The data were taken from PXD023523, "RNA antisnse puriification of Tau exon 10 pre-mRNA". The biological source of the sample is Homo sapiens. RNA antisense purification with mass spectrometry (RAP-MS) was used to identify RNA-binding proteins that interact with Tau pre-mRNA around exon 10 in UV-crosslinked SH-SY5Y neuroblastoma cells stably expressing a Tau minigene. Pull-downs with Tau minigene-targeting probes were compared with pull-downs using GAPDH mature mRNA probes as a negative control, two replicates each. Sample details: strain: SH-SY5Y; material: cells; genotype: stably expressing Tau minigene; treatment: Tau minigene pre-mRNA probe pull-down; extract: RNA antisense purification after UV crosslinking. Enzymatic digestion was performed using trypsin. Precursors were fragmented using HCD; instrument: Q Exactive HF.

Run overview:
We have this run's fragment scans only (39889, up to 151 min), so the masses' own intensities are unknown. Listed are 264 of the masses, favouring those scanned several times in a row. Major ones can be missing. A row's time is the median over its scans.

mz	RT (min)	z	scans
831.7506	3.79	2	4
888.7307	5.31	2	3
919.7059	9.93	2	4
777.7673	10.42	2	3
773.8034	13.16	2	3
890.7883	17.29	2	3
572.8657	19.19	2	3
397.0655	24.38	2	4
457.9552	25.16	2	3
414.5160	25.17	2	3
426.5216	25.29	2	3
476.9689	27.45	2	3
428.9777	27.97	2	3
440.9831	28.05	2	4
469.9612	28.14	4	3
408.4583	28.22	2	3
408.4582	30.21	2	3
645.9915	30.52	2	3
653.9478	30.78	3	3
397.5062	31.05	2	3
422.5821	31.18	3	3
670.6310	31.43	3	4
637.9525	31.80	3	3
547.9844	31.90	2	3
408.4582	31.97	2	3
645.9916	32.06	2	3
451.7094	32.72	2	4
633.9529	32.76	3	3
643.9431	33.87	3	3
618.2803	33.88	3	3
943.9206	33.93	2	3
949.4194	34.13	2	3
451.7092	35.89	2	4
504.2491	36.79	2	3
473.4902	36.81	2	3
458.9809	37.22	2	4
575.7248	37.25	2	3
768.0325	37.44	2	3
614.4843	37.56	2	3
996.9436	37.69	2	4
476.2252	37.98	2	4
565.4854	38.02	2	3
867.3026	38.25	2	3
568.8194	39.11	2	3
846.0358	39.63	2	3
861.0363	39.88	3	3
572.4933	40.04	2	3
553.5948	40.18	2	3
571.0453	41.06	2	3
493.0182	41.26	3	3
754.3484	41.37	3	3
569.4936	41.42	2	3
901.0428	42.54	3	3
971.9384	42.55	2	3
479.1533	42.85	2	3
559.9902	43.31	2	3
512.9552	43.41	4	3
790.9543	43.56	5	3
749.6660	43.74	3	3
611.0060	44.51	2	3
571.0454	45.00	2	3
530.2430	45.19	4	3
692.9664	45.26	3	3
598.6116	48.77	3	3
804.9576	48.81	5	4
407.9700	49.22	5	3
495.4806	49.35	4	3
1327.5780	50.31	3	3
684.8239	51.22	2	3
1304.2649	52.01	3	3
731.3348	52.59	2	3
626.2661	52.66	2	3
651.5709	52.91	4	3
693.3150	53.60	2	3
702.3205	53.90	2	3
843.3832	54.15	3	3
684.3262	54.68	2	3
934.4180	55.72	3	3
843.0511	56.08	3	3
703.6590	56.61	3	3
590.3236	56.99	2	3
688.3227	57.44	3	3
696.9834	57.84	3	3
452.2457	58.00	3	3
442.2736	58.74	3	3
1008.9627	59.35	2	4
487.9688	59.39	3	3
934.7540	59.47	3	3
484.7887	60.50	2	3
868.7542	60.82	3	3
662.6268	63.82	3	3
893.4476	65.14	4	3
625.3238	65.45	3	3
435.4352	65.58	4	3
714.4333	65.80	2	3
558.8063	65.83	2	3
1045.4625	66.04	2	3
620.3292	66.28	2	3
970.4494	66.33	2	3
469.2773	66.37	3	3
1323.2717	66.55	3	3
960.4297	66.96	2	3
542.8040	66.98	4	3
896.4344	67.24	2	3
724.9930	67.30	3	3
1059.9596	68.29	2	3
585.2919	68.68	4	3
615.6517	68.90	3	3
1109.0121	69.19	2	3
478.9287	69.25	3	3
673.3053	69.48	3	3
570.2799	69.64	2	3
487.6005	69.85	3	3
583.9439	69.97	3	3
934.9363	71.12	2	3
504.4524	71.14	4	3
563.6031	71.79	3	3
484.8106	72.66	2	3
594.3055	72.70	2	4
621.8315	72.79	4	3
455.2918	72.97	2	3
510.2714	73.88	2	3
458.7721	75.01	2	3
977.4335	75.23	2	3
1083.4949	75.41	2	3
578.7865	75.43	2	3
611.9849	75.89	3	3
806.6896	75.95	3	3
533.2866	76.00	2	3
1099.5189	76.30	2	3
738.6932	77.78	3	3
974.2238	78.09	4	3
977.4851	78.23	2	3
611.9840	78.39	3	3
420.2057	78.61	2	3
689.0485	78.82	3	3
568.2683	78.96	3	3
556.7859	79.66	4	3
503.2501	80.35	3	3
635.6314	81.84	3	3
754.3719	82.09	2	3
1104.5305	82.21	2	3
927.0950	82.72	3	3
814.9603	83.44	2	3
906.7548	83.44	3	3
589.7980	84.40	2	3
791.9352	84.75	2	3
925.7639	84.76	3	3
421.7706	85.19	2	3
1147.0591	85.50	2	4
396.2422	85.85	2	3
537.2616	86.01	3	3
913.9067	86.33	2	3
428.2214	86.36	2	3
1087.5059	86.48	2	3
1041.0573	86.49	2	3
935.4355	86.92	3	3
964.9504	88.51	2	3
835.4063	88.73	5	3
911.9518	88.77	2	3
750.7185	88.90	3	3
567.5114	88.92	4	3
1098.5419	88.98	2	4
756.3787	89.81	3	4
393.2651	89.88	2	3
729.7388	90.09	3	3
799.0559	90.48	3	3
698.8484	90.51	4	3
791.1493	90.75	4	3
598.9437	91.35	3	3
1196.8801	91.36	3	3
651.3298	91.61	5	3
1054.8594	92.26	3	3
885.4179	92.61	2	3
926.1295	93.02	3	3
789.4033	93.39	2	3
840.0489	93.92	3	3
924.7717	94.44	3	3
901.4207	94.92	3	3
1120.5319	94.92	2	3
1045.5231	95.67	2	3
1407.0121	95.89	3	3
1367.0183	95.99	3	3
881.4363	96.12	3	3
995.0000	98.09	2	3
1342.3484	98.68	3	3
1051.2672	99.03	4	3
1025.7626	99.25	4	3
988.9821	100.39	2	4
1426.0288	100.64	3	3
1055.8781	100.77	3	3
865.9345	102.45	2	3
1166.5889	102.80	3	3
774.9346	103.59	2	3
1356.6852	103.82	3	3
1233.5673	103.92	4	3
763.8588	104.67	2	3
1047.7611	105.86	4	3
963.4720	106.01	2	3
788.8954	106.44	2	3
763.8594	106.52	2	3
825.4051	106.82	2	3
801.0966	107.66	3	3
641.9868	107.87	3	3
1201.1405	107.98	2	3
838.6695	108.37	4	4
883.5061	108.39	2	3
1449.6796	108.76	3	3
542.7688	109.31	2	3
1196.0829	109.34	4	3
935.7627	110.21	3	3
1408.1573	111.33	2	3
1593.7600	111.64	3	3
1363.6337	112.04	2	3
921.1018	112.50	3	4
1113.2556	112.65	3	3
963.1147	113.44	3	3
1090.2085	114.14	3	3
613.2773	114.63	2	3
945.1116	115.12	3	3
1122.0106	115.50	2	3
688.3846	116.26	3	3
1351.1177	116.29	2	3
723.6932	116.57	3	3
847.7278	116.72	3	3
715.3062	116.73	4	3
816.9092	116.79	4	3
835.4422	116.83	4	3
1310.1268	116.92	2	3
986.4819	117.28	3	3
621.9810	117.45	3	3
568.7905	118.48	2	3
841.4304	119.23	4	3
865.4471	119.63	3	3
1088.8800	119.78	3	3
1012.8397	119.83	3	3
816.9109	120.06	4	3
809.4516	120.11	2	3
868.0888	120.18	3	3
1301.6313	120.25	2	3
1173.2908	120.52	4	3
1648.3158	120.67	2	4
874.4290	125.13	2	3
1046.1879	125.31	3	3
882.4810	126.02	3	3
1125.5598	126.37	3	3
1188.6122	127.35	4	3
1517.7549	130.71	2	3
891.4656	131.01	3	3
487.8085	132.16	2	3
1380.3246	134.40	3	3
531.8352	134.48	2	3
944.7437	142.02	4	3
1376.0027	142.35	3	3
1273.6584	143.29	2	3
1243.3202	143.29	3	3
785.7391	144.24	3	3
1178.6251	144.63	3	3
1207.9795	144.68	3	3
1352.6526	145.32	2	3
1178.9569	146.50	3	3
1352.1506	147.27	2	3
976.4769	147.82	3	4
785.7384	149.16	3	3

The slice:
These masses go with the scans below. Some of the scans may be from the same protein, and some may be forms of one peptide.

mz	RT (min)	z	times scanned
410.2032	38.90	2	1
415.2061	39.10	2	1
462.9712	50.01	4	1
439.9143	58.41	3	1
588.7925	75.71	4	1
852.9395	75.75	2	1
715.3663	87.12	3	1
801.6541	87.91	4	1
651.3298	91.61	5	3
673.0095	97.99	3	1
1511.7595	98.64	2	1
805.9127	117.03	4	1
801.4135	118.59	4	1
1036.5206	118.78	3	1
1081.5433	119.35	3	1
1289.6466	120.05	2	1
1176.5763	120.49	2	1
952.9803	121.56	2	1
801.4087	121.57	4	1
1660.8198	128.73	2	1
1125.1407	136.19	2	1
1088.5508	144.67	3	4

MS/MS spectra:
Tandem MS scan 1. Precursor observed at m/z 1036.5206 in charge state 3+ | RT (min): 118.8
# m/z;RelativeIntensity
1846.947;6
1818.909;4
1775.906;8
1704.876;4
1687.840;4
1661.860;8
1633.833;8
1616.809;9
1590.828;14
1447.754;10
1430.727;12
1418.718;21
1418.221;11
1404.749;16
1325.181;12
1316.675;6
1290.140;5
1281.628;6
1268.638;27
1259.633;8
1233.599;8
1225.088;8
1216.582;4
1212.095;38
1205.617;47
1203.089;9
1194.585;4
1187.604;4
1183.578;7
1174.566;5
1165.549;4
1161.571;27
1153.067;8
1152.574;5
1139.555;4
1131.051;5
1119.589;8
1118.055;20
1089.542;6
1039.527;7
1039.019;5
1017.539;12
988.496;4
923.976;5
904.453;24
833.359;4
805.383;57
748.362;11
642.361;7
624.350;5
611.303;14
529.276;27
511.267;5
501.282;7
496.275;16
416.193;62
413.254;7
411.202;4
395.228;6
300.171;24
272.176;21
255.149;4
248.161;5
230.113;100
Likeliest peptide: NTQWLLTSGTTEANAWKSTLVGHDTFTK [90%]
From: Streptavidin (P22629, Streptomyces avidinii), a common contaminant
Assigned peaks: 248.16: y(2); 395.23: y(3); 496.28: y(4); 611.30: y(5); 748.36: y(6); 805.38: y(7); 904.45: y(8); 1017.54: y(9); 1205.62: y(11); 1590.83: y(14); 1704.88: y(15); 1775.91: y(16); 1187.60: y(11)-H2O; 1316.68: y(12)-NH3; 1687.84: y(15)-NH3; 413.25: internal-WLL; 416.19: internal-TQW; 529.28: internal-TQWL

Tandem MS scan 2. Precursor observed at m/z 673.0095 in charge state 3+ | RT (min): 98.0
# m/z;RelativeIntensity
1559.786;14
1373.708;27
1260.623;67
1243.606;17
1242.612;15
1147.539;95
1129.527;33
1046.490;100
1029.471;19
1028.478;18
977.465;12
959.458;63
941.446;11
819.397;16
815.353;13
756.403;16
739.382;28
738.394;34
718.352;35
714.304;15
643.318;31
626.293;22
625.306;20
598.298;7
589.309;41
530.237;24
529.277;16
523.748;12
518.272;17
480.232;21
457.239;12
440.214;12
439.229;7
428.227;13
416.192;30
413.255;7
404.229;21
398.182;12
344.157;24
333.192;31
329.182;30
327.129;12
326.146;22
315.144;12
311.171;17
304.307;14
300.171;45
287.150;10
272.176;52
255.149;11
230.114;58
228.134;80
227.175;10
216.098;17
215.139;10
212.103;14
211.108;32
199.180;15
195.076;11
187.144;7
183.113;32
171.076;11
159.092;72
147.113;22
Likeliest peptide: unidentified

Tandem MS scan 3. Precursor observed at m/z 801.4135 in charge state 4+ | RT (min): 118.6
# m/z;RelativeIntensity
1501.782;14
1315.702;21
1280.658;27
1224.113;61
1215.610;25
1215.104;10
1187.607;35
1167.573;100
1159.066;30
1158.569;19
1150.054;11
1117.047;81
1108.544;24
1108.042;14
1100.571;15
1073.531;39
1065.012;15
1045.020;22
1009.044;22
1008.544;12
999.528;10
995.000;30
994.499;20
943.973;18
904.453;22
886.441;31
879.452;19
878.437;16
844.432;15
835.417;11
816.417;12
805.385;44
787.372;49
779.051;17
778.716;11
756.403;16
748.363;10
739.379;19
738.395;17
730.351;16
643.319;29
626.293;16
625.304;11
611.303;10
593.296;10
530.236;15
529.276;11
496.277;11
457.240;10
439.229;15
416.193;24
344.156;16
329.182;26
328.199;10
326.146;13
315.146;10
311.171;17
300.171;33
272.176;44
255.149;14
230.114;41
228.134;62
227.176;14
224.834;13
Against scan 1, this peptide measures about 95.08 Da heavier. The peaks in common include scan 1's y(4), y(5), y(6), y(7) and y(8).
Likeliest peptide: INTQWLLTSGTTEANAWKST(-18.01)LVGHDTFTK [50%]; alternatively INTQWLLTSGTTEANAWKSTLVGHD(-18.01)TFTK [15%]; alternatively INTQWLLTSGTTEANAWKS(-18.01)TLVGHDTFTK [10%]
The site of the modification is ambiguous.
From: Streptavidin (P22629, Streptomyces avidinii), a common contaminant, if the peptide is right
Assigned peaks for the leading candidate: 496.28: y(4); 611.30: y(5); 748.36: y(6); 805.39: y(7); 904.45: y(8); 1100.57: y(10); 1187.61: y(11); 1315.70: y(12); 1501.78: y(13); 879.45: y(16)^2+; 943.97: y(17)^2+; 994.50: y(18)^2+; 1045.02: y(19)^2+; 1073.53: y(20)^2+; 1117.05: y(21)^2+; 1167.57: y(22)^2+; 778.72: y(22)^3+; 1224.11: y(23)^2+; 816.42: y(23)^3+; 1280.66: y(24)^2+; 228.13: b(2); 329.18: b(3); 457.24: b(4); 643.32: b(5); 756.40: b(6); 593.30: y(5)-H2O; 730.35: y(6)-H2O; 787.37: y(7)-H2O; 886.44: y(8)-H2O; 999.53: y(9)-H2O; 835.42: y(15)-NH3^2+; 1065.01: y(20)-NH3^2+; 1108.04: y(21)-H2O^2+; 1108.54: y(21)-NH3^2+; 1158.57: y(22)-H2O^2+; 1159.07: y(22)-NH3^2+; 1215.10: y(23)-H2O^2+; 1215.61: y(23)-NH3^2+; 311.17: b(3)-H2O; 439.23: b(4)-H2O; 625.30: b(5)-H2O; 626.29: b(5)-NH3; 738.40: b(6)-H2O; 739.38: b(6)-NH3; 227.18: internal-LL; 230.11: internal-TQ; 272.18: internal-WL-CO; 300.17: internal-WL; 315.15: internal-QW; 326.15: internal-NTQ-H2O; 344.16: internal-NTQ; 416.19: internal-TQW; 529.28: internal-TQWL; 530.24: internal-NTQW; 779.05: y(22)^3+ isotope; 995.00: y(18)^2+ isotope

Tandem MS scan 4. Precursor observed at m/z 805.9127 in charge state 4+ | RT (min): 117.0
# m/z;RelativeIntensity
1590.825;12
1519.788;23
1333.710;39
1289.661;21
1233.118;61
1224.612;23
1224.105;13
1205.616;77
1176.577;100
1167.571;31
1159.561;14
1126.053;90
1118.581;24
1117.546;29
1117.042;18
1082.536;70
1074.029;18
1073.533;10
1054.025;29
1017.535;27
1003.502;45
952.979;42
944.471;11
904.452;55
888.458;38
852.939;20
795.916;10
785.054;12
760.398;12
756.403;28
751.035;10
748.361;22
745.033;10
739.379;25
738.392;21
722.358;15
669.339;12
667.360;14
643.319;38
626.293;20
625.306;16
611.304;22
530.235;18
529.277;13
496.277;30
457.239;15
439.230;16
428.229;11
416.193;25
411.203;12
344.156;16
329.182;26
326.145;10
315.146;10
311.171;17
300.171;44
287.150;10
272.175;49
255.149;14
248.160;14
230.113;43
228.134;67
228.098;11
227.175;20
Against scan 1, the neutral mass is about 113.08 Da heavier. Shared peaks include that scan's y(2), y(4), y(5), y(6), y(8), y(9), y(11) and y(14).
Likeliest peptide: INTQWLLTSGTTEANAWKSTLVGHDTFTK [99%]
From: Streptavidin (P22629, Streptomyces avidinii), a common contaminant
Assigned peaks: 248.16: y(2); 496.28: y(4); 611.30: y(5); 748.36: y(6); 904.45: y(8); 1017.54: y(9); 1118.58: y(10); 1205.62: y(11); 1333.71: y(12); 667.36: y(12)^2+; 1519.79: y(13); 760.40: y(13)^2+; 1590.83: y(14); 795.92: y(14)^2+; 852.94: y(15)^2+; 888.46: y(16)^2+; 952.98: y(17)^2+; 1003.50: y(18)^2+; 669.34: y(18)^3+; 1054.03: y(19)^2+; 1082.54: y(20)^2+; 1126.05: y(21)^2+; 751.04: y(21)^3+; 1176.58: y(22)^2+; 1233.12: y(23)^2+; 1289.66: y(24)^2+; 228.13: b(2); 329.18: b(3); 457.24: b(4); 643.32: b(5); 756.40: b(6); 944.47: y(17)-NH3^2+; 1073.53: y(20)-H2O^2+; 1074.03: y(20)-NH3^2+; 1117.04: y(21)-H2O^2+; 1117.55: y(21)-NH3^2+; 1167.57: y(22)-H2O^2+; 1224.11: y(23)-H2O^2+; 1224.61: y(23)-NH3^2+; 311.17: b(3)-H2O; 439.23: b(4)-H2O; 625.31: b(5)-H2O; 626.29: b(5)-NH3; 738.39: b(6)-H2O; 739.38: b(6)-NH3; 227.18: internal-LL; 230.11: internal-TQ; 272.18: internal-WL-CO; 287.15: internal-QW-CO; 300.17: internal-WL; 315.15: internal-QW; 326.15: internal-NTQ-H2O; 344.16: internal-NTQ; 416.19: internal-TQW; 428.23: internal-QWL; 529.28: internal-TQWL; 530.24: internal-NTQW

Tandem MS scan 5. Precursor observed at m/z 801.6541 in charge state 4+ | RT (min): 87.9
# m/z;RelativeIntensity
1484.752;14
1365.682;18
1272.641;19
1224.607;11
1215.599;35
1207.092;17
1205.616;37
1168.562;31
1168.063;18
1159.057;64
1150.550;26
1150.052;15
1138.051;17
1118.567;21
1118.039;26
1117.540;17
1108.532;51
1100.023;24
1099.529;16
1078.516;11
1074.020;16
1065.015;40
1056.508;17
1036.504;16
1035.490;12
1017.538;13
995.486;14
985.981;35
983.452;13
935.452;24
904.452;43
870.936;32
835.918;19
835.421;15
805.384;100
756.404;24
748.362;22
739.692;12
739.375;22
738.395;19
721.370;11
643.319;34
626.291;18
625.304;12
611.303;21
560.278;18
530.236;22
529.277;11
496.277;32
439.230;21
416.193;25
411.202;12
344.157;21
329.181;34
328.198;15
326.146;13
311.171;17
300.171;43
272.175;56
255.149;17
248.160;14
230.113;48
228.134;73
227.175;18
Compared with scan 4, the neutral mass is about 17.03 Da lighter. Shared peaks include scan 4's b(6), y(2), y(4), y(5), y(6), y(8), y(9) and y(11). Moved by the same mass, divided by the ion's charge: scan 4's y(20)^2+ to 1074.02, y(21)^2+ to 1117.54, y(22)^2+ to 1168.06, y(23)^2+ to 1224.61.
Likeliest peptide: INTQWLLTSGTTEAN(-17.03)AWKSTLVGHDTFTK [65%]
From: Streptavidin (P22629, Streptomyces avidinii), a common contaminant, if the peptide is right
Assigned peaks: 248.16: y(2); 496.28: y(4); 611.30: y(5); 748.36: y(6); 805.38: y(7); 904.45: y(8); 1017.54: y(9); 1205.62: y(11); 1074.02: y(20)^2+; 1117.54: y(21)^2+; 1168.06: y(22)^2+; 1224.61: y(23)^2+; 228.13: b(2); 329.18: b(3); 643.32: b(5); 756.40: b(6); 835.42: y(15)-H2O^2+; 835.92: y(15)-NH3^2+; 870.94: y(16)-H2O^2+; 935.45: y(17)-H2O^2+; 985.98: y(18)-H2O^2+; 1036.50: y(19)-H2O^2+; 1065.02: y(20)-H2O^2+; 1108.53: y(21)-H2O^2+; 1159.06: y(22)-H2O^2+; 1215.60: y(23)-H2O^2+; 1272.64: y(24)-NH3^2+; 1365.68: y(25)-NH3^2+; 311.17: b(3)-H2O; 439.23: b(4)-H2O; 625.30: b(5)-H2O; 626.29: b(5)-NH3; 738.40: b(6)-H2O; 739.38: b(6)-NH3; 227.18: internal-LL; 230.11: internal-TQ; 272.18: internal-WL-CO; 300.17: internal-WL; 326.15: internal-NTQ-H2O; 344.16: internal-NTQ; 416.19: internal-TQW; 529.28: internal-TQWL; 530.24: internal-NTQW; 1118.04: y(21)^2+ isotope; 1168.56: y(22)^2+ isotope

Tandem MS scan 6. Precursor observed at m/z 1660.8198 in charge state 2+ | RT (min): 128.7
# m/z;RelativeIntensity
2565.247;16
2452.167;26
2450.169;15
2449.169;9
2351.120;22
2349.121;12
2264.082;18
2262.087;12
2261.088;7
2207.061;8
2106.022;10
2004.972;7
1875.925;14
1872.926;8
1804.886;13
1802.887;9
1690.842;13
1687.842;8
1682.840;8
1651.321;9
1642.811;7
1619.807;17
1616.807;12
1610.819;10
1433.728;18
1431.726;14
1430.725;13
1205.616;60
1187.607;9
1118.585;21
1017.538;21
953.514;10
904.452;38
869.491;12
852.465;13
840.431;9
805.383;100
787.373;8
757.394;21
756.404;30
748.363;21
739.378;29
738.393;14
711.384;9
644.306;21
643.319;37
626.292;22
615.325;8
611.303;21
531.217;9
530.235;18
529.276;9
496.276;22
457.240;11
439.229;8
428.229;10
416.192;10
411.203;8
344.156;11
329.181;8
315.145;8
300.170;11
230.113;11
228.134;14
Against scan 4, the neutral mass is about 100.00 Da heavier. The peaks in common include scan 4's b(6), y(4), y(5), y(6), y(8), y(9), y(10) and y(11). Moved by the same mass: that scan's y(12) to 1433.73, y(13) to 1619.81, y(14) to 1690.84.
Likeliest peptide: INTQWLLTSGTTEANAWK(+100.02)STLVGHDTFTK [90%]
From: Streptavidin (P22629, Streptomyces avidinii), a common contaminant
Assigned peaks: 496.28: y(4); 611.30: y(5); 748.36: y(6); 805.38: y(7); 904.45: y(8); 1017.54: y(9); 1118.59: y(10); 1205.62: y(11); 1433.73: y(12); 1619.81: y(13); 1690.84: y(14); 1804.89: y(15); 1875.93: y(16); 2004.97: y(17); 2106.02: y(18); 2207.06: y(19); 2264.08: y(20); 2351.12: y(21); 2452.17: y(22); 2565.25: y(23); 228.13: b(2); 329.18: b(3); 457.24: b(4); 643.32: b(5); 756.40: b(6); 869.49: b(7); 787.37: y(7)-H2O; 1187.61: y(11)-H2O; 439.23: b(4)-H2O; 626.29: b(5)-NH3; 738.39: b(6)-H2O; 739.38: b(6)-NH3; 852.47: b(7)-NH3; 953.51: b(8)-NH3; 615.33: a(5); 230.11: internal-TQ; 300.17: internal-WL; 315.15: internal-QW; 344.16: internal-NTQ; 416.19: internal-TQW; 428.23: internal-QWL; 529.28: internal-TQWL; 530.24: internal-NTQW

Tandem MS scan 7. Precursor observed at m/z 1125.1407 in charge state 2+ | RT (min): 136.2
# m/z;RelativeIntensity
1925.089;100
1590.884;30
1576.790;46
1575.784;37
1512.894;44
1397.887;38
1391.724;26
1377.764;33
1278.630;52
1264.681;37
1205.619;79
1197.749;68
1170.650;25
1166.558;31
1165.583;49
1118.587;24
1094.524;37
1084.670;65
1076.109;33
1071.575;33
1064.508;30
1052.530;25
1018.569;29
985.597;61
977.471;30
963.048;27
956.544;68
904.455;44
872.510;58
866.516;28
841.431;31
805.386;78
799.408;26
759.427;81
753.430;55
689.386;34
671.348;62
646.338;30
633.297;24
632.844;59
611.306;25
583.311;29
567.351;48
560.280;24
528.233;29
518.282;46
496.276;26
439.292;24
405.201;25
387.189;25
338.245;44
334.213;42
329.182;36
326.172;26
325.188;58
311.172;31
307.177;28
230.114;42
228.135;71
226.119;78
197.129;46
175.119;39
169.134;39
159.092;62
Likeliest peptide: VPQPDSLDSLIVLILQIEEK [99%]
From: Retrotransposon-like protein 1 (RTL1, A6NKG5)
Assigned peaks: 405.20: y(3); 518.28: y(4); 646.34: y(5); 759.43: y(6); 872.51: y(7); 985.60: y(8); 1084.67: y(9); 1197.75: y(10); 1512.89: y(13); 1925.09: y(17); 963.05: y(17)^2+; 197.13: b(2); 325.19: b(3); 1052.53: b(10); 1264.68: b(12); 1377.76: b(13); 387.19: y(3)-H2O; 1018.57: y(18)-NH3^2+; 307.18: b(3)-H2O; 169.13: a(2); 528.23: internal-PDSLD

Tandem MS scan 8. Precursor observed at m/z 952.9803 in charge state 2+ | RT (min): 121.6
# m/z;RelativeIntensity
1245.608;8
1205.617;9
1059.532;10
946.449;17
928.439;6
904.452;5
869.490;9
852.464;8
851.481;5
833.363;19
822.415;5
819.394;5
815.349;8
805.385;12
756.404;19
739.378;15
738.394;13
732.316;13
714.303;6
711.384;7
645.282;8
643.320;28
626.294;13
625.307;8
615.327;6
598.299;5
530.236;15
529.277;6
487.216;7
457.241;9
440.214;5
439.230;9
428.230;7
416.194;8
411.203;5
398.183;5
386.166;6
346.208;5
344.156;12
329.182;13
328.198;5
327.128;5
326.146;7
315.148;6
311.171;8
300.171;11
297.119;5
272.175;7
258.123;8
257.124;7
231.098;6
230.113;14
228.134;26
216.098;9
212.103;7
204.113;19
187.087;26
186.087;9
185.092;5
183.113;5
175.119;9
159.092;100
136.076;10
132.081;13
Against scan 1, the neutral mass is about 1202.59 Da lighter. Shared peaks include scan 1's y(7), y(8) and y(11).
Likeliest peptide: EANAWKSTLVGHDTFTK [75%]
From: Streptavidin (P22629, Streptomyces avidinii), a common contaminant, if the peptide is right
Assigned peaks: 805.39: y(7); 904.45: y(8); 1205.62: y(11); 386.17: b(4); 297.12: b(3)-H2O; 159.09: immonium W

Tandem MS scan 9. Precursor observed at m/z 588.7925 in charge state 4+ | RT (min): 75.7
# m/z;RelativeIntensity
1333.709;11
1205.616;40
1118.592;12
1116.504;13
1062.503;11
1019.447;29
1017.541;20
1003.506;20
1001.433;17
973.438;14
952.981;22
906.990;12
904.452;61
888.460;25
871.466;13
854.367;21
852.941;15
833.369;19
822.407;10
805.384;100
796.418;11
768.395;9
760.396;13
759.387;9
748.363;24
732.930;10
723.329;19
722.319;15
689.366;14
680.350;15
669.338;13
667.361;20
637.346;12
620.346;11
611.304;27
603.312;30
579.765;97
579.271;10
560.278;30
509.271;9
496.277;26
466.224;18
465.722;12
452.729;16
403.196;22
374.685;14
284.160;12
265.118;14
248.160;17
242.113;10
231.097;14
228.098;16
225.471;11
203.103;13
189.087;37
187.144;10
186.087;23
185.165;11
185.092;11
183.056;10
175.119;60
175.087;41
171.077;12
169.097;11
Relative to scan 1, this peptide measures about 755.40 Da lighter. The peaks in common include scan 1's y(2), y(4), y(5), y(6), y(7), y(8), y(9) and y(11).
Likeliest peptide: TSGTTEANAWKSTLVGHDTFTK [99%]
From: Streptavidin (P22629, Streptomyces avidinii), a common contaminant
Assigned peaks: 248.16: y(2); 496.28: y(4); 611.30: y(5); 748.36: y(6); 374.69: y(6)^2+; 805.38: y(7); 403.20: y(7)^2+; 904.45: y(8); 452.73: y(8)^2+; 1017.54: y(9); 509.27: y(9)^2+; 1118.59: y(10); 1205.62: y(11); 603.31: y(11)^2+; 1333.71: y(12); 667.36: y(12)^2+; 760.40: y(13)^2+; 852.94: y(15)^2+; 888.46: y(16)^2+; 952.98: y(17)^2+; 1003.51: y(18)^2+; 669.34: y(18)^3+; 189.09: b(2); 833.37: b(9); 1019.45: b(10); 171.08: b(2)-H2O; 228.10: b(3)-H2O; 1001.43: b(10)-H2O; 185.09: internal-TT-H2O; 186.09: internal-AN; 203.10: internal-TT; 231.10: internal-TE

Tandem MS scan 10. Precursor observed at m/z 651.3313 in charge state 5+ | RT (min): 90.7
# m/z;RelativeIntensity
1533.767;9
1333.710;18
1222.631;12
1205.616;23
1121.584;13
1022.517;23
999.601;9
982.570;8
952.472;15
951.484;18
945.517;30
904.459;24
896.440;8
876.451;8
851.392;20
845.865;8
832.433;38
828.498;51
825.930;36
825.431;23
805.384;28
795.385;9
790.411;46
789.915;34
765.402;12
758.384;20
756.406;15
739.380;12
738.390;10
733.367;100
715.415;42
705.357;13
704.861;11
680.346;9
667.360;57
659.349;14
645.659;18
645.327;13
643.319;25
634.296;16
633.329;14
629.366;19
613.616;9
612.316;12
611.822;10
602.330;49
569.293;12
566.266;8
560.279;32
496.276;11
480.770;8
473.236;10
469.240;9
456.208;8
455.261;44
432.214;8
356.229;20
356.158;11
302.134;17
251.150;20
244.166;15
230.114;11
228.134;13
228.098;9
Likeliest peptide: INTQWLLTSGTTEANAW(+31.99)KSTLVGHDTFTK [35%]
From: Streptavidin (P22629, Streptomyces avidinii), a common contaminant, if the peptide is right
Assigned peaks: 496.28: y(4); 805.38: y(7); 904.46: y(8); 1205.62: y(11); 1333.71: y(12); 667.36: y(12)^2+; 795.39: y(22)^3+; 228.13: b(2); 643.32: b(5); 756.41: b(6); 1533.77: y(13)-H2O; 738.39: b(6)-H2O; 739.38: b(6)-NH3

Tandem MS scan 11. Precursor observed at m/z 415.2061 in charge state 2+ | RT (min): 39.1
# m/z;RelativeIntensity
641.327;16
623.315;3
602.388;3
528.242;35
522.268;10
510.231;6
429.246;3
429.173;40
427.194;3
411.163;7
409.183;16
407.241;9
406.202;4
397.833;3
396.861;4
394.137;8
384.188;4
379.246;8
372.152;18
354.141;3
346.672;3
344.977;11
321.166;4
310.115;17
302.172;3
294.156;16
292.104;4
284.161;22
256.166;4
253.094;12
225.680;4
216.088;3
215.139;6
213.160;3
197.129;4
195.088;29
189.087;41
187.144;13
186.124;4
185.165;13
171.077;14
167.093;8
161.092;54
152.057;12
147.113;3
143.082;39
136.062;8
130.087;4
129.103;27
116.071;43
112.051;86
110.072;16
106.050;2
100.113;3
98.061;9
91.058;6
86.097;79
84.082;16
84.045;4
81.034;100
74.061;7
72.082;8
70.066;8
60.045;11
Likeliest peptide: STLVGHDT [95%]
From: Streptavidin (P22629, Streptomyces avidinii), a common contaminant
Assigned peaks: 372.15: y(3); 429.17: y(4); 528.24: y(5); 641.33: y(6); 321.17: y(6)^2+; 189.09: b(2); 302.17: b(3); 354.14: y(3)-H2O; 411.16: y(4)-H2O; 510.23: y(5)-H2O; 623.32: y(6)-H2O; 171.08: b(2)-H2O; 284.16: b(3)-H2O; 346.67: b(7)-H2O^2+; 60.05: a(1); 161.09: a(2); 406.20: precursor-H2O^2+; 294.16: internal-VGH; 310.12: internal-GHD; 407.24: internal-LVGH; 409.18: internal-VGHD; 72.08: immonium V; 74.06: immonium T; 86.10: immonium L/I; 110.07: immonium H

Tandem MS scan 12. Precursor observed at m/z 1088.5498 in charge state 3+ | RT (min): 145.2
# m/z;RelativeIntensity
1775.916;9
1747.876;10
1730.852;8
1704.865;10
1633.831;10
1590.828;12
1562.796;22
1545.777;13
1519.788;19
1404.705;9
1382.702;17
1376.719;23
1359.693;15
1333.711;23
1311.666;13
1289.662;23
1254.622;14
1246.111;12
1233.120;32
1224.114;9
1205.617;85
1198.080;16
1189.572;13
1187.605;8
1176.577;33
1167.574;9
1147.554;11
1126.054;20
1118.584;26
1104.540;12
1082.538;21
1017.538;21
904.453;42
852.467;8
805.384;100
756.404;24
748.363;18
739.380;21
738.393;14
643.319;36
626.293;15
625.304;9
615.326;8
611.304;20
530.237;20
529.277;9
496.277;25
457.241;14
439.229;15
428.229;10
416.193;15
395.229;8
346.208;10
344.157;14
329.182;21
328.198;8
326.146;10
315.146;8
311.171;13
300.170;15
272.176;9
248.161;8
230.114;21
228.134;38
Compared with scan 4, this peptide measures about 43.01 Da heavier. The peaks in common include scan 4's y(2), y(4), y(5), y(6), y(8), y(9), y(10) and y(11). Moved by the same mass, divided by the ion's charge: scan 4's y(12) to 1376.72, y(13) to 1562.80, y(14) to 1633.83, y(21)^2+ to 1147.55, y(22)^2+ to 1198.08.
Likeliest peptide: INTQWLLTSGTTEANAWK(+43.01)STLVGHDTFTK [80%]
From: Streptavidin (P22629, Streptomyces avidinii), a common contaminant, if the peptide is right
Assigned peaks: 248.16: y(2); 395.23: y(3); 496.28: y(4); 611.30: y(5); 748.36: y(6); 805.38: y(7); 904.45: y(8); 1017.54: y(9); 1118.58: y(10); 1205.62: y(11); 1376.72: y(12); 1562.80: y(13); 1633.83: y(14); 1747.88: y(15); 1147.55: y(21)^2+; 1198.08: y(22)^2+; 1254.62: y(23)^2+; 228.13: b(2); 329.18: b(3); 457.24: b(4); 643.32: b(5); 756.40: b(6); 1187.61: y(11)-H2O; 1359.69: y(12)-NH3; 1545.78: y(13)-NH3; 1730.85: y(15)-NH3; 1189.57: y(22)-NH3^2+; 1246.11: y(23)-NH3^2+; 311.17: b(3)-H2O; 439.23: b(4)-H2O; 625.30: b(5)-H2O; 626.29: b(5)-NH3; 738.39: b(6)-H2O; 739.38: b(6)-NH3; 852.47: b(7)-NH3; 615.33: a(5); 1082.54: precursor-H2O^3+; 230.11: internal-TQ; 272.18: internal-WL-CO; 300.17: internal-WL; 315.15: internal-QW; 326.15: internal-NTQ-H2O; 344.16: internal-NTQ; 416.19: internal-TQW; 428.23: internal-QWL; 529.28: internal-TQWL; 530.24: internal-NTQW

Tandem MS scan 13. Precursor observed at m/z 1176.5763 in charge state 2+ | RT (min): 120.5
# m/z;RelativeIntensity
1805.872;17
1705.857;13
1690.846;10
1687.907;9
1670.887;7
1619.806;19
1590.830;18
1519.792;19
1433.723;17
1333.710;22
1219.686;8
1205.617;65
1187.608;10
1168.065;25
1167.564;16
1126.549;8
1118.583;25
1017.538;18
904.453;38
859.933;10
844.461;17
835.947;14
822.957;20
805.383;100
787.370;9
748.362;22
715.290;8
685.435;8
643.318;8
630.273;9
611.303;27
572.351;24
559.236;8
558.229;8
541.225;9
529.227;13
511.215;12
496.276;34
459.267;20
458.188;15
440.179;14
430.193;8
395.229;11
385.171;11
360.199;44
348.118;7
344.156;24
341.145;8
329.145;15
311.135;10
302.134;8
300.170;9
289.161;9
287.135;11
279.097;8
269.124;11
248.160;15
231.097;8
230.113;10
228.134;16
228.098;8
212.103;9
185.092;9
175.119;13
Same neutral mass as scan 9, in a different charge state, but 45 min later. The peaks in common include that scan's y(5), y(6), y(7), y(8), y(9), y(10), y(11) and y(12).
Likeliest peptide: TSGTTEANAWKSTLVGHDTFTK [99%]
From: Streptavidin (P22629, Streptomyces avidinii), a common contaminant
Assigned peaks: 248.16: y(2); 395.23: y(3); 496.28: y(4); 611.30: y(5); 748.36: y(6); 805.38: y(7); 904.45: y(8); 1017.54: y(9); 1118.58: y(10); 1205.62: y(11); 1333.71: y(12); 1519.79: y(13); 1590.83: y(14); 787.37: y(7)-H2O; 1187.61: y(11)-H2O; 228.10: b(3)-H2O; 329.15: b(4)-H2O; 430.19: b(5)-H2O; 559.24: b(6)-H2O; 630.27: b(7)-H2O; 1167.56: precursor-H2O^2+; 1168.07: precursor-NH3^2+; 231.10: internal-TE; 302.13: internal-TEA

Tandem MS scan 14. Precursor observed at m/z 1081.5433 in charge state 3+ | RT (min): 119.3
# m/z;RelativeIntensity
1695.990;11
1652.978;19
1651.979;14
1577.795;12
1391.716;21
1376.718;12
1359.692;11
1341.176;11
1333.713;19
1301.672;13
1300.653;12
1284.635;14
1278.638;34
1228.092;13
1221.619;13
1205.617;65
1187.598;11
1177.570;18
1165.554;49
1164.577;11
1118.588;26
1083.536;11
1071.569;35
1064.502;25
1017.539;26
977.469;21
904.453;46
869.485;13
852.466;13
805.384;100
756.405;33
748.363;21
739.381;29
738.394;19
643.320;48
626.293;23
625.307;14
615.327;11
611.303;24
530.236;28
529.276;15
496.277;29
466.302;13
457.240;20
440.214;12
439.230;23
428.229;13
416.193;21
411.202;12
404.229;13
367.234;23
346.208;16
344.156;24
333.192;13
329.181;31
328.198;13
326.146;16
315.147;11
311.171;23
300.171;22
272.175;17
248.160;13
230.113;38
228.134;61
Relative to scan 4, this peptide measures about 21.99 Da heavier. Recurring here: that scan's y(4), y(5), y(6), y(8), y(9), y(10), y(11) and y(12). Shifted by that mass, divided by the ion's charge: scan 4's y(24)^2+ to 1300.65.
Likeliest peptide: INTQWLLTSGTTEANAWKSTLVGHDTFTK plus a sodium ion in place of a proton (+21.982 Da), site not determined [90%]
From: Streptavidin (P22629, Streptomyces avidinii), a common contaminant
Assigned peaks: 248.16: y(2); 496.28: y(4); 611.30: y(5); 748.36: y(6); 805.38: y(7); 904.45: y(8); 1017.54: y(9); 1118.59: y(10); 1205.62: y(11); 1333.71: y(12); 1300.65: y(24)^2+; 228.13: b(2); 329.18: b(3); 457.24: b(4); 643.32: b(5); 756.41: b(6); 869.49: b(7); 1187.60: y(11)-H2O; 311.17: b(3)-H2O; 439.23: b(4)-H2O; 440.21: b(4)-NH3; 625.31: b(5)-H2O; 626.29: b(5)-NH3; 738.39: b(6)-H2O; 739.38: b(6)-NH3; 852.47: b(7)-NH3; 615.33: a(5); 230.11: internal-TQ; 272.18: internal-WL-CO; 300.17: internal-WL; 315.15: internal-QW; 326.15: internal-NTQ-H2O; 344.16: internal-NTQ; 416.19: internal-TQW; 428.23: internal-QWL; 529.28: internal-TQWL; 530.24: internal-NTQW

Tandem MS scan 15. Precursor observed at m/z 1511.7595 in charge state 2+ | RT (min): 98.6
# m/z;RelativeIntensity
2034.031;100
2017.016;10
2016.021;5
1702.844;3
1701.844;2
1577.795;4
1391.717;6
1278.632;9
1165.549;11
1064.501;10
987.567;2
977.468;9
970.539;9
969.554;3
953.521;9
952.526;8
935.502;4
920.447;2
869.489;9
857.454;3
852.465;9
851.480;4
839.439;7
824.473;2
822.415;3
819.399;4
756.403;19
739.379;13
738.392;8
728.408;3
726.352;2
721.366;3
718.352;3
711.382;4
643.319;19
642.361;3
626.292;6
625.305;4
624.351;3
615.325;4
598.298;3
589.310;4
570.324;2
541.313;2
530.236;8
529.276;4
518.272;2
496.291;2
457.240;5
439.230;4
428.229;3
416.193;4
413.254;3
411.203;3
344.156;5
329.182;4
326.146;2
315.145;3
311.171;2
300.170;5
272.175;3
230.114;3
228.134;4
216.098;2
Likeliest peptide: GQYVGGAEARINTQWLLTSGTTEANAWK [90%]
From: Streptavidin (P22629, Streptomyces avidinii), a common contaminant
Assigned peaks: 518.27: y(4); 589.31: y(5); 718.35: y(6); 819.40: y(7); 920.45: y(8); 977.47: y(9); 1064.50: y(10); 1165.55: y(11); 1278.63: y(12); 1391.72: y(13); 1577.80: y(14); 2034.03: y(18); 2016.02: y(18)-H2O; 2017.02: y(18)-NH3; 216.10: internal-NT; 228.13: internal-IN; 230.11: internal-TQ; 272.18: internal-WL-CO; 300.17: internal-WL; 311.17: internal-INT-H2O; 315.15: internal-QW; 326.15: internal-NTQ-H2O; 329.18: internal-INT; 344.16: internal-NTQ; 413.25: internal-WLL; 416.19: internal-TQW; 428.23: internal-QWL; 457.24: internal-INTQ; 529.28: internal-TQWL; 530.24: internal-NTQW; 541.31: internal-QWLL

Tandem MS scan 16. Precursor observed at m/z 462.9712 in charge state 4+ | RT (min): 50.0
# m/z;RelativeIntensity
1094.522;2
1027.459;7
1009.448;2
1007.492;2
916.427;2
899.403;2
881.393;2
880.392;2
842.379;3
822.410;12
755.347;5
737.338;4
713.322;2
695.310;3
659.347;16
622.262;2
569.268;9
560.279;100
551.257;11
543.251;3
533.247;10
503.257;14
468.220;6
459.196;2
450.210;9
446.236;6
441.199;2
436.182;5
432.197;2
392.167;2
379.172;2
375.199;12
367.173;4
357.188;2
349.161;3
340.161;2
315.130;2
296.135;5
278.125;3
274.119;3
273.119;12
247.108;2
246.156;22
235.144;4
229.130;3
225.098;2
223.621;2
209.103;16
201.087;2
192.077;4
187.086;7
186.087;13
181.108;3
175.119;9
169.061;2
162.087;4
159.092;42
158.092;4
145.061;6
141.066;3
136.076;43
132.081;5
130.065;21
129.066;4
Likeliest peptide: AHSATTWSGQYVGGAEAR [99%]
From: Streptavidin (P22629, Streptomyces avidinii), a common contaminant
Assigned peaks: 175.12: y(1); 246.16: y(2); 375.20: y(3); 446.24: y(4); 223.62: y(4)^2+; 503.26: y(5); 560.28: y(6); 659.35: y(7); 822.41: y(8); 1007.49: y(10); 1094.52: y(11); 209.10: b(2); 296.14: b(3); 367.17: b(4); 468.22: b(5); 569.27: b(6); 755.35: b(7); 842.38: b(8); 899.40: b(9); 1027.46: b(10); 158.09: y(1)-NH3; 229.13: y(2)-NH3; 357.19: y(3)-H2O; 543.25: y(6)-NH3; 278.13: b(3)-H2O; 349.16: b(4)-H2O; 551.26: b(6)-H2O; 737.34: b(7)-H2O; 881.39: b(9)-H2O; 441.20: b(9)-H2O^2+; 1009.45: b(10)-H2O; 181.11: a(2); 129.07: internal-GA; 145.06: internal-SG; 186.09: internal-GQ; 201.09: internal-AE; 225.10: internal-HS; 273.12: internal-SGQ; 274.12: internal-WS; 315.13: internal-GGAE; 436.18: internal-SGQY; 459.20: internal-WSGQ; 136.08: immonium Y; 159.09: immonium W

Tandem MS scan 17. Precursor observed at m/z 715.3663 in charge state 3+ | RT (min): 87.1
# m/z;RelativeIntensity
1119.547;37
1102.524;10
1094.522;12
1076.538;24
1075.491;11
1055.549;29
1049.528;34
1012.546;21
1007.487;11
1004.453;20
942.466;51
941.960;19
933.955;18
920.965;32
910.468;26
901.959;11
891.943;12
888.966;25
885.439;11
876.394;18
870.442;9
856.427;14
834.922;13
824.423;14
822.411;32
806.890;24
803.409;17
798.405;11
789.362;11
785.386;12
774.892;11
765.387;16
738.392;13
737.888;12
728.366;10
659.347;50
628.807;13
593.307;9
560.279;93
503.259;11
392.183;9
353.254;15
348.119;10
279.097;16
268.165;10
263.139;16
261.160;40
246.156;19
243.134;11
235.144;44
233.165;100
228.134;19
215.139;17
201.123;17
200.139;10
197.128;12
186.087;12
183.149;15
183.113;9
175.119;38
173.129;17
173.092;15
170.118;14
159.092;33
Likeliest peptide: no peptide assigned

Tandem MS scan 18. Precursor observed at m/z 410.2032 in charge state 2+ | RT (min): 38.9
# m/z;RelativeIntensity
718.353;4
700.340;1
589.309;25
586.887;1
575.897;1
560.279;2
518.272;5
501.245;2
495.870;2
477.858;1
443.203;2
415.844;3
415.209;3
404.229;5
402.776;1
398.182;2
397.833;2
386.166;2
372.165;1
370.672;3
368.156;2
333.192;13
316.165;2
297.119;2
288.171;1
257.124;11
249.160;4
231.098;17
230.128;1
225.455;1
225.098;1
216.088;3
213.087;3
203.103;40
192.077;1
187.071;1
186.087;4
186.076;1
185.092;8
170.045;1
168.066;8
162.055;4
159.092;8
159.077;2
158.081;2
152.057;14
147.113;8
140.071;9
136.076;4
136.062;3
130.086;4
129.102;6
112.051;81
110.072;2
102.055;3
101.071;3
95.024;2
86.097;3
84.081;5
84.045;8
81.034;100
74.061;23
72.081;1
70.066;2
Relative to scan 15, this peptide measures about 2203.11 Da lighter. Recurring here: scan 15's y(4), y(5) and y(6).
Likeliest peptide: TEANAWK [99%]
From: Streptavidin (P22629, Streptomyces avidinii), a common contaminant
Assigned peaks: 147.11: y(1); 333.19: y(2); 404.23: y(3); 518.27: y(4); 589.31: y(5); 718.35: y(6); 231.10: b(2); 129.10: y(1)-H2O; 130.09: y(1)-NH3; 316.17: y(2)-NH3; 501.25: y(4)-NH3; 700.34: y(6)-H2O; 213.09: b(2)-H2O; 74.06: a(1); 203.10: a(2); 257.12: internal-ANA; 372.17: internal-NAW; 386.17: internal-EANA; 443.20: internal-ANAW; 84.05: immonium E-H2O; 84.08: immonium K-NH3; 102.06: immonium E; 159.09: immonium W

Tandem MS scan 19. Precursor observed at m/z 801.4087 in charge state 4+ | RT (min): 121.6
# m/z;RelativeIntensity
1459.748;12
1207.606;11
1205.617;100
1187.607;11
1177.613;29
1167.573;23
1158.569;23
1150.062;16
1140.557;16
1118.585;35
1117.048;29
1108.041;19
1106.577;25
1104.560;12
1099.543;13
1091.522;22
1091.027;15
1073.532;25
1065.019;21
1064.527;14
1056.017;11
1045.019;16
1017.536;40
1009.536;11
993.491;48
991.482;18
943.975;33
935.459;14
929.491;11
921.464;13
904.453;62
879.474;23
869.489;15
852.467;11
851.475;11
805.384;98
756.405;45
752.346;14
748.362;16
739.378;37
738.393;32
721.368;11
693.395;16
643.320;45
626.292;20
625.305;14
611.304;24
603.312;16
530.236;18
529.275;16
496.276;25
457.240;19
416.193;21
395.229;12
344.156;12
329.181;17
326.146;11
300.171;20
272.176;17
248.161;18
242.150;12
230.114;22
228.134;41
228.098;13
Relative to scan 4, the neutral mass is about 18.02 Da lighter. Shared peaks include that scan's y(2), y(4), y(5), y(6), y(8), y(9), y(10) and y(11). Shifted by that mass, divided by the ion's charge: scan 4's y(17)^2+ to 943.98, y(19)^2+ to 1045.02, y(20)^2+ to 1073.53, y(21)^2+ to 1117.05, y(22)^2+ to 1167.57.
Likeliest peptide: INTQWLLTSGTTE(-18.01)ANAWKSTLVGHDTFTK [60%]; alternatively INTQWLLTSGT(-18.01)TEANAWKSTLVGHDTFTK [10%]; alternatively INTQWLLTSGTT(-18.01)EANAWKSTLVGHDTFTK [10%]
The site of the modification is ambiguous.
From: Streptavidin (P22629, Streptomyces avidinii), a common contaminant, if the peptide is right
Assigned peaks for the leading candidate: 248.16: y(2); 395.23: y(3); 496.28: y(4); 611.30: y(5); 748.36: y(6); 805.38: y(7); 904.45: y(8); 1017.54: y(9); 1118.59: y(10); 1205.62: y(11); 603.31: y(11)^2+; 943.98: y(17)^2+; 1045.02: y(19)^2+; 1073.53: y(20)^2+; 1117.05: y(21)^2+; 1167.57: y(22)^2+; 228.13: b(2); 329.18: b(3); 457.24: b(4); 643.32: b(5); 756.41: b(6); 869.49: b(7); 1187.61: y(11)-H2O; 935.46: y(17)-NH3^2+; 1064.53: y(20)-H2O^2+; 1065.02: y(20)-NH3^2+; 1108.04: y(21)-H2O^2+; 1158.57: y(22)-H2O^2+; 625.31: b(5)-H2O; 626.29: b(5)-NH3; 738.39: b(6)-H2O; 739.38: b(6)-NH3; 851.48: b(7)-H2O; 852.47: b(7)-NH3; 230.11: internal-TQ; 272.18: internal-WL-CO; 300.17: internal-WL; 326.15: internal-NTQ-H2O; 344.16: internal-NTQ; 416.19: internal-TQW; 529.28: internal-TQWL; 530.24: internal-NTQW

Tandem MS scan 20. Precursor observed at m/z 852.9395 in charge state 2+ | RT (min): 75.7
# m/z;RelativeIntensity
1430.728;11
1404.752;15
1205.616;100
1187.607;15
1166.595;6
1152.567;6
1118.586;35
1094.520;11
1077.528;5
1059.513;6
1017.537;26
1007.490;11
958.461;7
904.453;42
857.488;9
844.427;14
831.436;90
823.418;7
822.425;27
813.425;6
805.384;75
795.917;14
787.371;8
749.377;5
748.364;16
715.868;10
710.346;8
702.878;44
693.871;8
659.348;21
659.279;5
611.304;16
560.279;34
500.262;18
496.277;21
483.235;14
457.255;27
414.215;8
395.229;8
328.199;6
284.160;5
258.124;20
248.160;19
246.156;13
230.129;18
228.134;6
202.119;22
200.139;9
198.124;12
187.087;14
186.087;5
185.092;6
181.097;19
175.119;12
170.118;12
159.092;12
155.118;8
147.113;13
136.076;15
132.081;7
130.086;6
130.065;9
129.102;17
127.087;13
Against scan 13, the neutral mass is about 647.27 Da lighter. Shared peaks include scan 13's y(4), y(5), y(6), y(7), y(8), y(9), y(10) and y(11).
Likeliest peptide: NAWKSTLVGHDTFTK [99%]
From: Streptavidin (P22629, Streptomyces avidinii), a common contaminant
Assigned peaks: 147.11: y(1); 248.16: y(2); 395.23: y(3); 496.28: y(4); 611.30: y(5); 748.36: y(6); 805.38: y(7); 904.45: y(8); 1017.54: y(9); 1118.59: y(10); 1205.62: y(11); 795.92: y(14)^2+; 186.09: b(2); 500.26: b(4); 129.10: y(1)-H2O; 130.09: y(1)-NH3; 787.37: y(7)-H2O; 1187.61: y(11)-H2O; 483.24: b(4)-NH3; 844.43: precursor-NH3^2+; 230.13: internal-AW-CO; 258.12: internal-AW; 159.09: immonium W

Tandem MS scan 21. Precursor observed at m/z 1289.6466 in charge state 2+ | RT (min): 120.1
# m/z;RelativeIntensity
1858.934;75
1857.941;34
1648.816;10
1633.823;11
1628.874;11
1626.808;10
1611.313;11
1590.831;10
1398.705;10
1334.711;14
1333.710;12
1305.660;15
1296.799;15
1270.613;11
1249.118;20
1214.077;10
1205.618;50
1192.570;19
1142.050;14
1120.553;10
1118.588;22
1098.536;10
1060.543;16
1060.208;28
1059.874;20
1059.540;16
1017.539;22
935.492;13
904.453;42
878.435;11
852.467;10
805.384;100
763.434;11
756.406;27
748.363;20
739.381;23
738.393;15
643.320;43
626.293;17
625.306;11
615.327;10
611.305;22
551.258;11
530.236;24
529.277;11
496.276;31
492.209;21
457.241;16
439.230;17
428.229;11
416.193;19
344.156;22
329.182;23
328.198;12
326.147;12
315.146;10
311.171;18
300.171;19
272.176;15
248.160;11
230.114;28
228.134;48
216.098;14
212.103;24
Compared with scan 9, this peptide measures about 226.14 Da heavier. Shared peaks include scan 9's y(5), y(6), y(7), y(8), y(9), y(10), y(11) and y(12).
Likeliest peptide: LLTSGTTEANAWKSTLVGHDTFTK [90%]
From: Streptavidin (P22629, Streptomyces avidinii), a common contaminant
Assigned peaks: 248.16: y(2); 496.28: y(4); 611.31: y(5); 748.36: y(6); 805.38: y(7); 904.45: y(8); 1017.54: y(9); 1118.59: y(10); 1205.62: y(11); 1333.71: y(12); 1590.83: y(14); 1059.54: b(11); 1060.54: b(11) isotope; 1334.71: y(12) isotope

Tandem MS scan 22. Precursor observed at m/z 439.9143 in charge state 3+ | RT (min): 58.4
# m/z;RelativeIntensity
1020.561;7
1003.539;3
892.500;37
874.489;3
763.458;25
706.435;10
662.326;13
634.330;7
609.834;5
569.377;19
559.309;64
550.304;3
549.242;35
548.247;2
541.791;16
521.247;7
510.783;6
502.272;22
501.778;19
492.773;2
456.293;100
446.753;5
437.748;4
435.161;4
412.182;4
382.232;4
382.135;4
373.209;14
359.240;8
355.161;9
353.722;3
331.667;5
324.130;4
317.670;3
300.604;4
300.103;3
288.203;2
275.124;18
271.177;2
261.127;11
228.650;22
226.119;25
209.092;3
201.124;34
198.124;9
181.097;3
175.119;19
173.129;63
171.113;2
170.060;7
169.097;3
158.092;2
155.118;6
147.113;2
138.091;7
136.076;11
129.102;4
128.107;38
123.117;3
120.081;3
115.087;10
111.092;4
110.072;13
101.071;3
Likeliest peptide: VTPQEGHLPALR [99%]
From: Retrotransposon-like protein 1 (RTL1, A6NKG5)
Assigned peaks: 175.12: y(1); 288.20: y(2); 359.24: y(3); 456.29: y(4); 228.65: y(4)^2+; 569.38: y(5); 706.44: y(6); 353.72: y(6)^2+; 763.46: y(7); 382.23: y(7)^2+; 892.50: y(8); 446.75: y(8)^2+; 1020.56: y(9); 510.78: y(9)^2+; 559.31: y(10)^2+; 373.21: y(10)^3+; 609.83: y(11)^2+; 201.12: b(2); 158.09: y(1)-NH3; 271.18: y(2)-NH3; 874.49: y(8)-H2O; 437.75: y(8)-H2O^2+; 1003.54: y(9)-NH3; 501.78: y(9)-H2O^2+; 502.27: y(9)-NH3^2+; 550.30: y(10)-H2O^2+; 173.13: a(2); 169.10: internal-PA; 198.12: internal-PQ-CO; 226.12: internal-PQ; 324.13: internal-EGH; 355.16: internal-PQE; 412.18: internal-PQEG; 549.24: internal-PQEGH; 662.33: internal-PQEGHL; 101.07: immonium Q; 110.07: immonium H

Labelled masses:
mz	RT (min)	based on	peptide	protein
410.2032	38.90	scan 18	TEANAWK	Streptavidin (P22629) of Streptomyces avidinii, a contaminant
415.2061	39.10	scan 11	STLVGHDT	Streptavidin (P22629) of Streptomyces avidinii, a contaminant
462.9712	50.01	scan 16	AHSATTWSGQYVGGAEAR	Streptavidin (P22629) of Streptomyces avidinii, a contaminant
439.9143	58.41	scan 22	VTPQEGHLPALR	RTL1
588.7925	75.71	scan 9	TSGTTEANAWKSTLVGHDTFTK	Streptavidin (P22629) of Streptomyces avidinii, a contaminant
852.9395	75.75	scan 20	NAWKSTLVGHDTFTK	Streptavidin (P22629) of Streptomyces avidinii, a contaminant
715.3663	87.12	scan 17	not assigned	-
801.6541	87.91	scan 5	INTQWLLTSGTTEAN(-17.03)AWKSTLVGHDTFTK (uncertain)	Streptavidin (P22629) of Streptomyces avidinii, a contaminant, if the peptide is right
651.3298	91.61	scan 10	INTQWLLTSGTTEANAW(+31.99)KSTLVGHDTFTK (only a guess)	Streptavidin (P22629) of Streptomyces avidinii, a contaminant, if the peptide is right
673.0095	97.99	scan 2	not assigned	-
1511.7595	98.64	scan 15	GQYVGGAEARINTQWLLTSGTTEANAWK	Streptavidin (P22629) of Streptomyces avidinii, a contaminant
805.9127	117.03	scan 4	INTQWLLTSGTTEANAWKSTLVGHDTFTK	Streptavidin (P22629) of Streptomyces avidinii, a contaminant
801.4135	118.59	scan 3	INTQWLLTSGTTEANAWKST(-18.01)LVGHDTFTK (uncertain)	Streptavidin (P22629) of Streptomyces avidinii, a contaminant, if the peptide is right
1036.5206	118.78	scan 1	NTQWLLTSGTTEANAWKSTLVGHDTFTK	Streptavidin (P22629) of Streptomyces avidinii, a contaminant
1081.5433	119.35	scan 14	INTQWLLTSGTTEANAWKSTLVGHDTFTK and a sodium ion in place of a proton (+21.982 Da), position not fixed by the fragments	Streptavidin (P22629) of Streptomyces avidinii, a contaminant
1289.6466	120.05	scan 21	LLTSGTTEANAWKSTLVGHDTFTK	Streptavidin (P22629) of Streptomyces avidinii, a contaminant
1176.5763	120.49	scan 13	TSGTTEANAWKSTLVGHDTFTK	Streptavidin (P22629) of Streptomyces avidinii, a contaminant
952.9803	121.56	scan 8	EANAWKSTLVGHDTFTK (uncertain)	Streptavidin (P22629) of Streptomyces avidinii, a contaminant, if the peptide is right
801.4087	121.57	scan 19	INTQWLLTSGTTE(-18.01)ANAWKSTLVGHDTFTK (uncertain)	Streptavidin (P22629) of Streptomyces avidinii, a contaminant, if the peptide is right
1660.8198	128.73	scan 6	INTQWLLTSGTTEANAWK(+100.02)STLVGHDTFTK	Streptavidin (P22629) of Streptomyces avidinii, a contaminant
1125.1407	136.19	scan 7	VPQPDSLDSLIVLILQIEEK	RTL1
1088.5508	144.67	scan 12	INTQWLLTSGTTEANAWK(+43.01)STLVGHDTFTK (uncertain)	Streptavidin (P22629) of Streptomyces avidinii, a contaminant, if the peptide is right

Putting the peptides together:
- Scans 1, 4, 6, 9, 11, 13, 14, 15, 16, 18, 20 and 21: 9 peptides of Streptavidin (P22629, Streptomyces avidinii), a common contaminant. These scans cover residues 110-156 of its 183 residues. Scans 3, 5, 8, 10, 12 and 19 may belong here too.
- Scans 7 and 22: 2 peptides of Retrotransposon-like protein 1 (RTL1, A6NKG5). These scans cover residues 341-360 and 1204-1215 of its 1358 residues.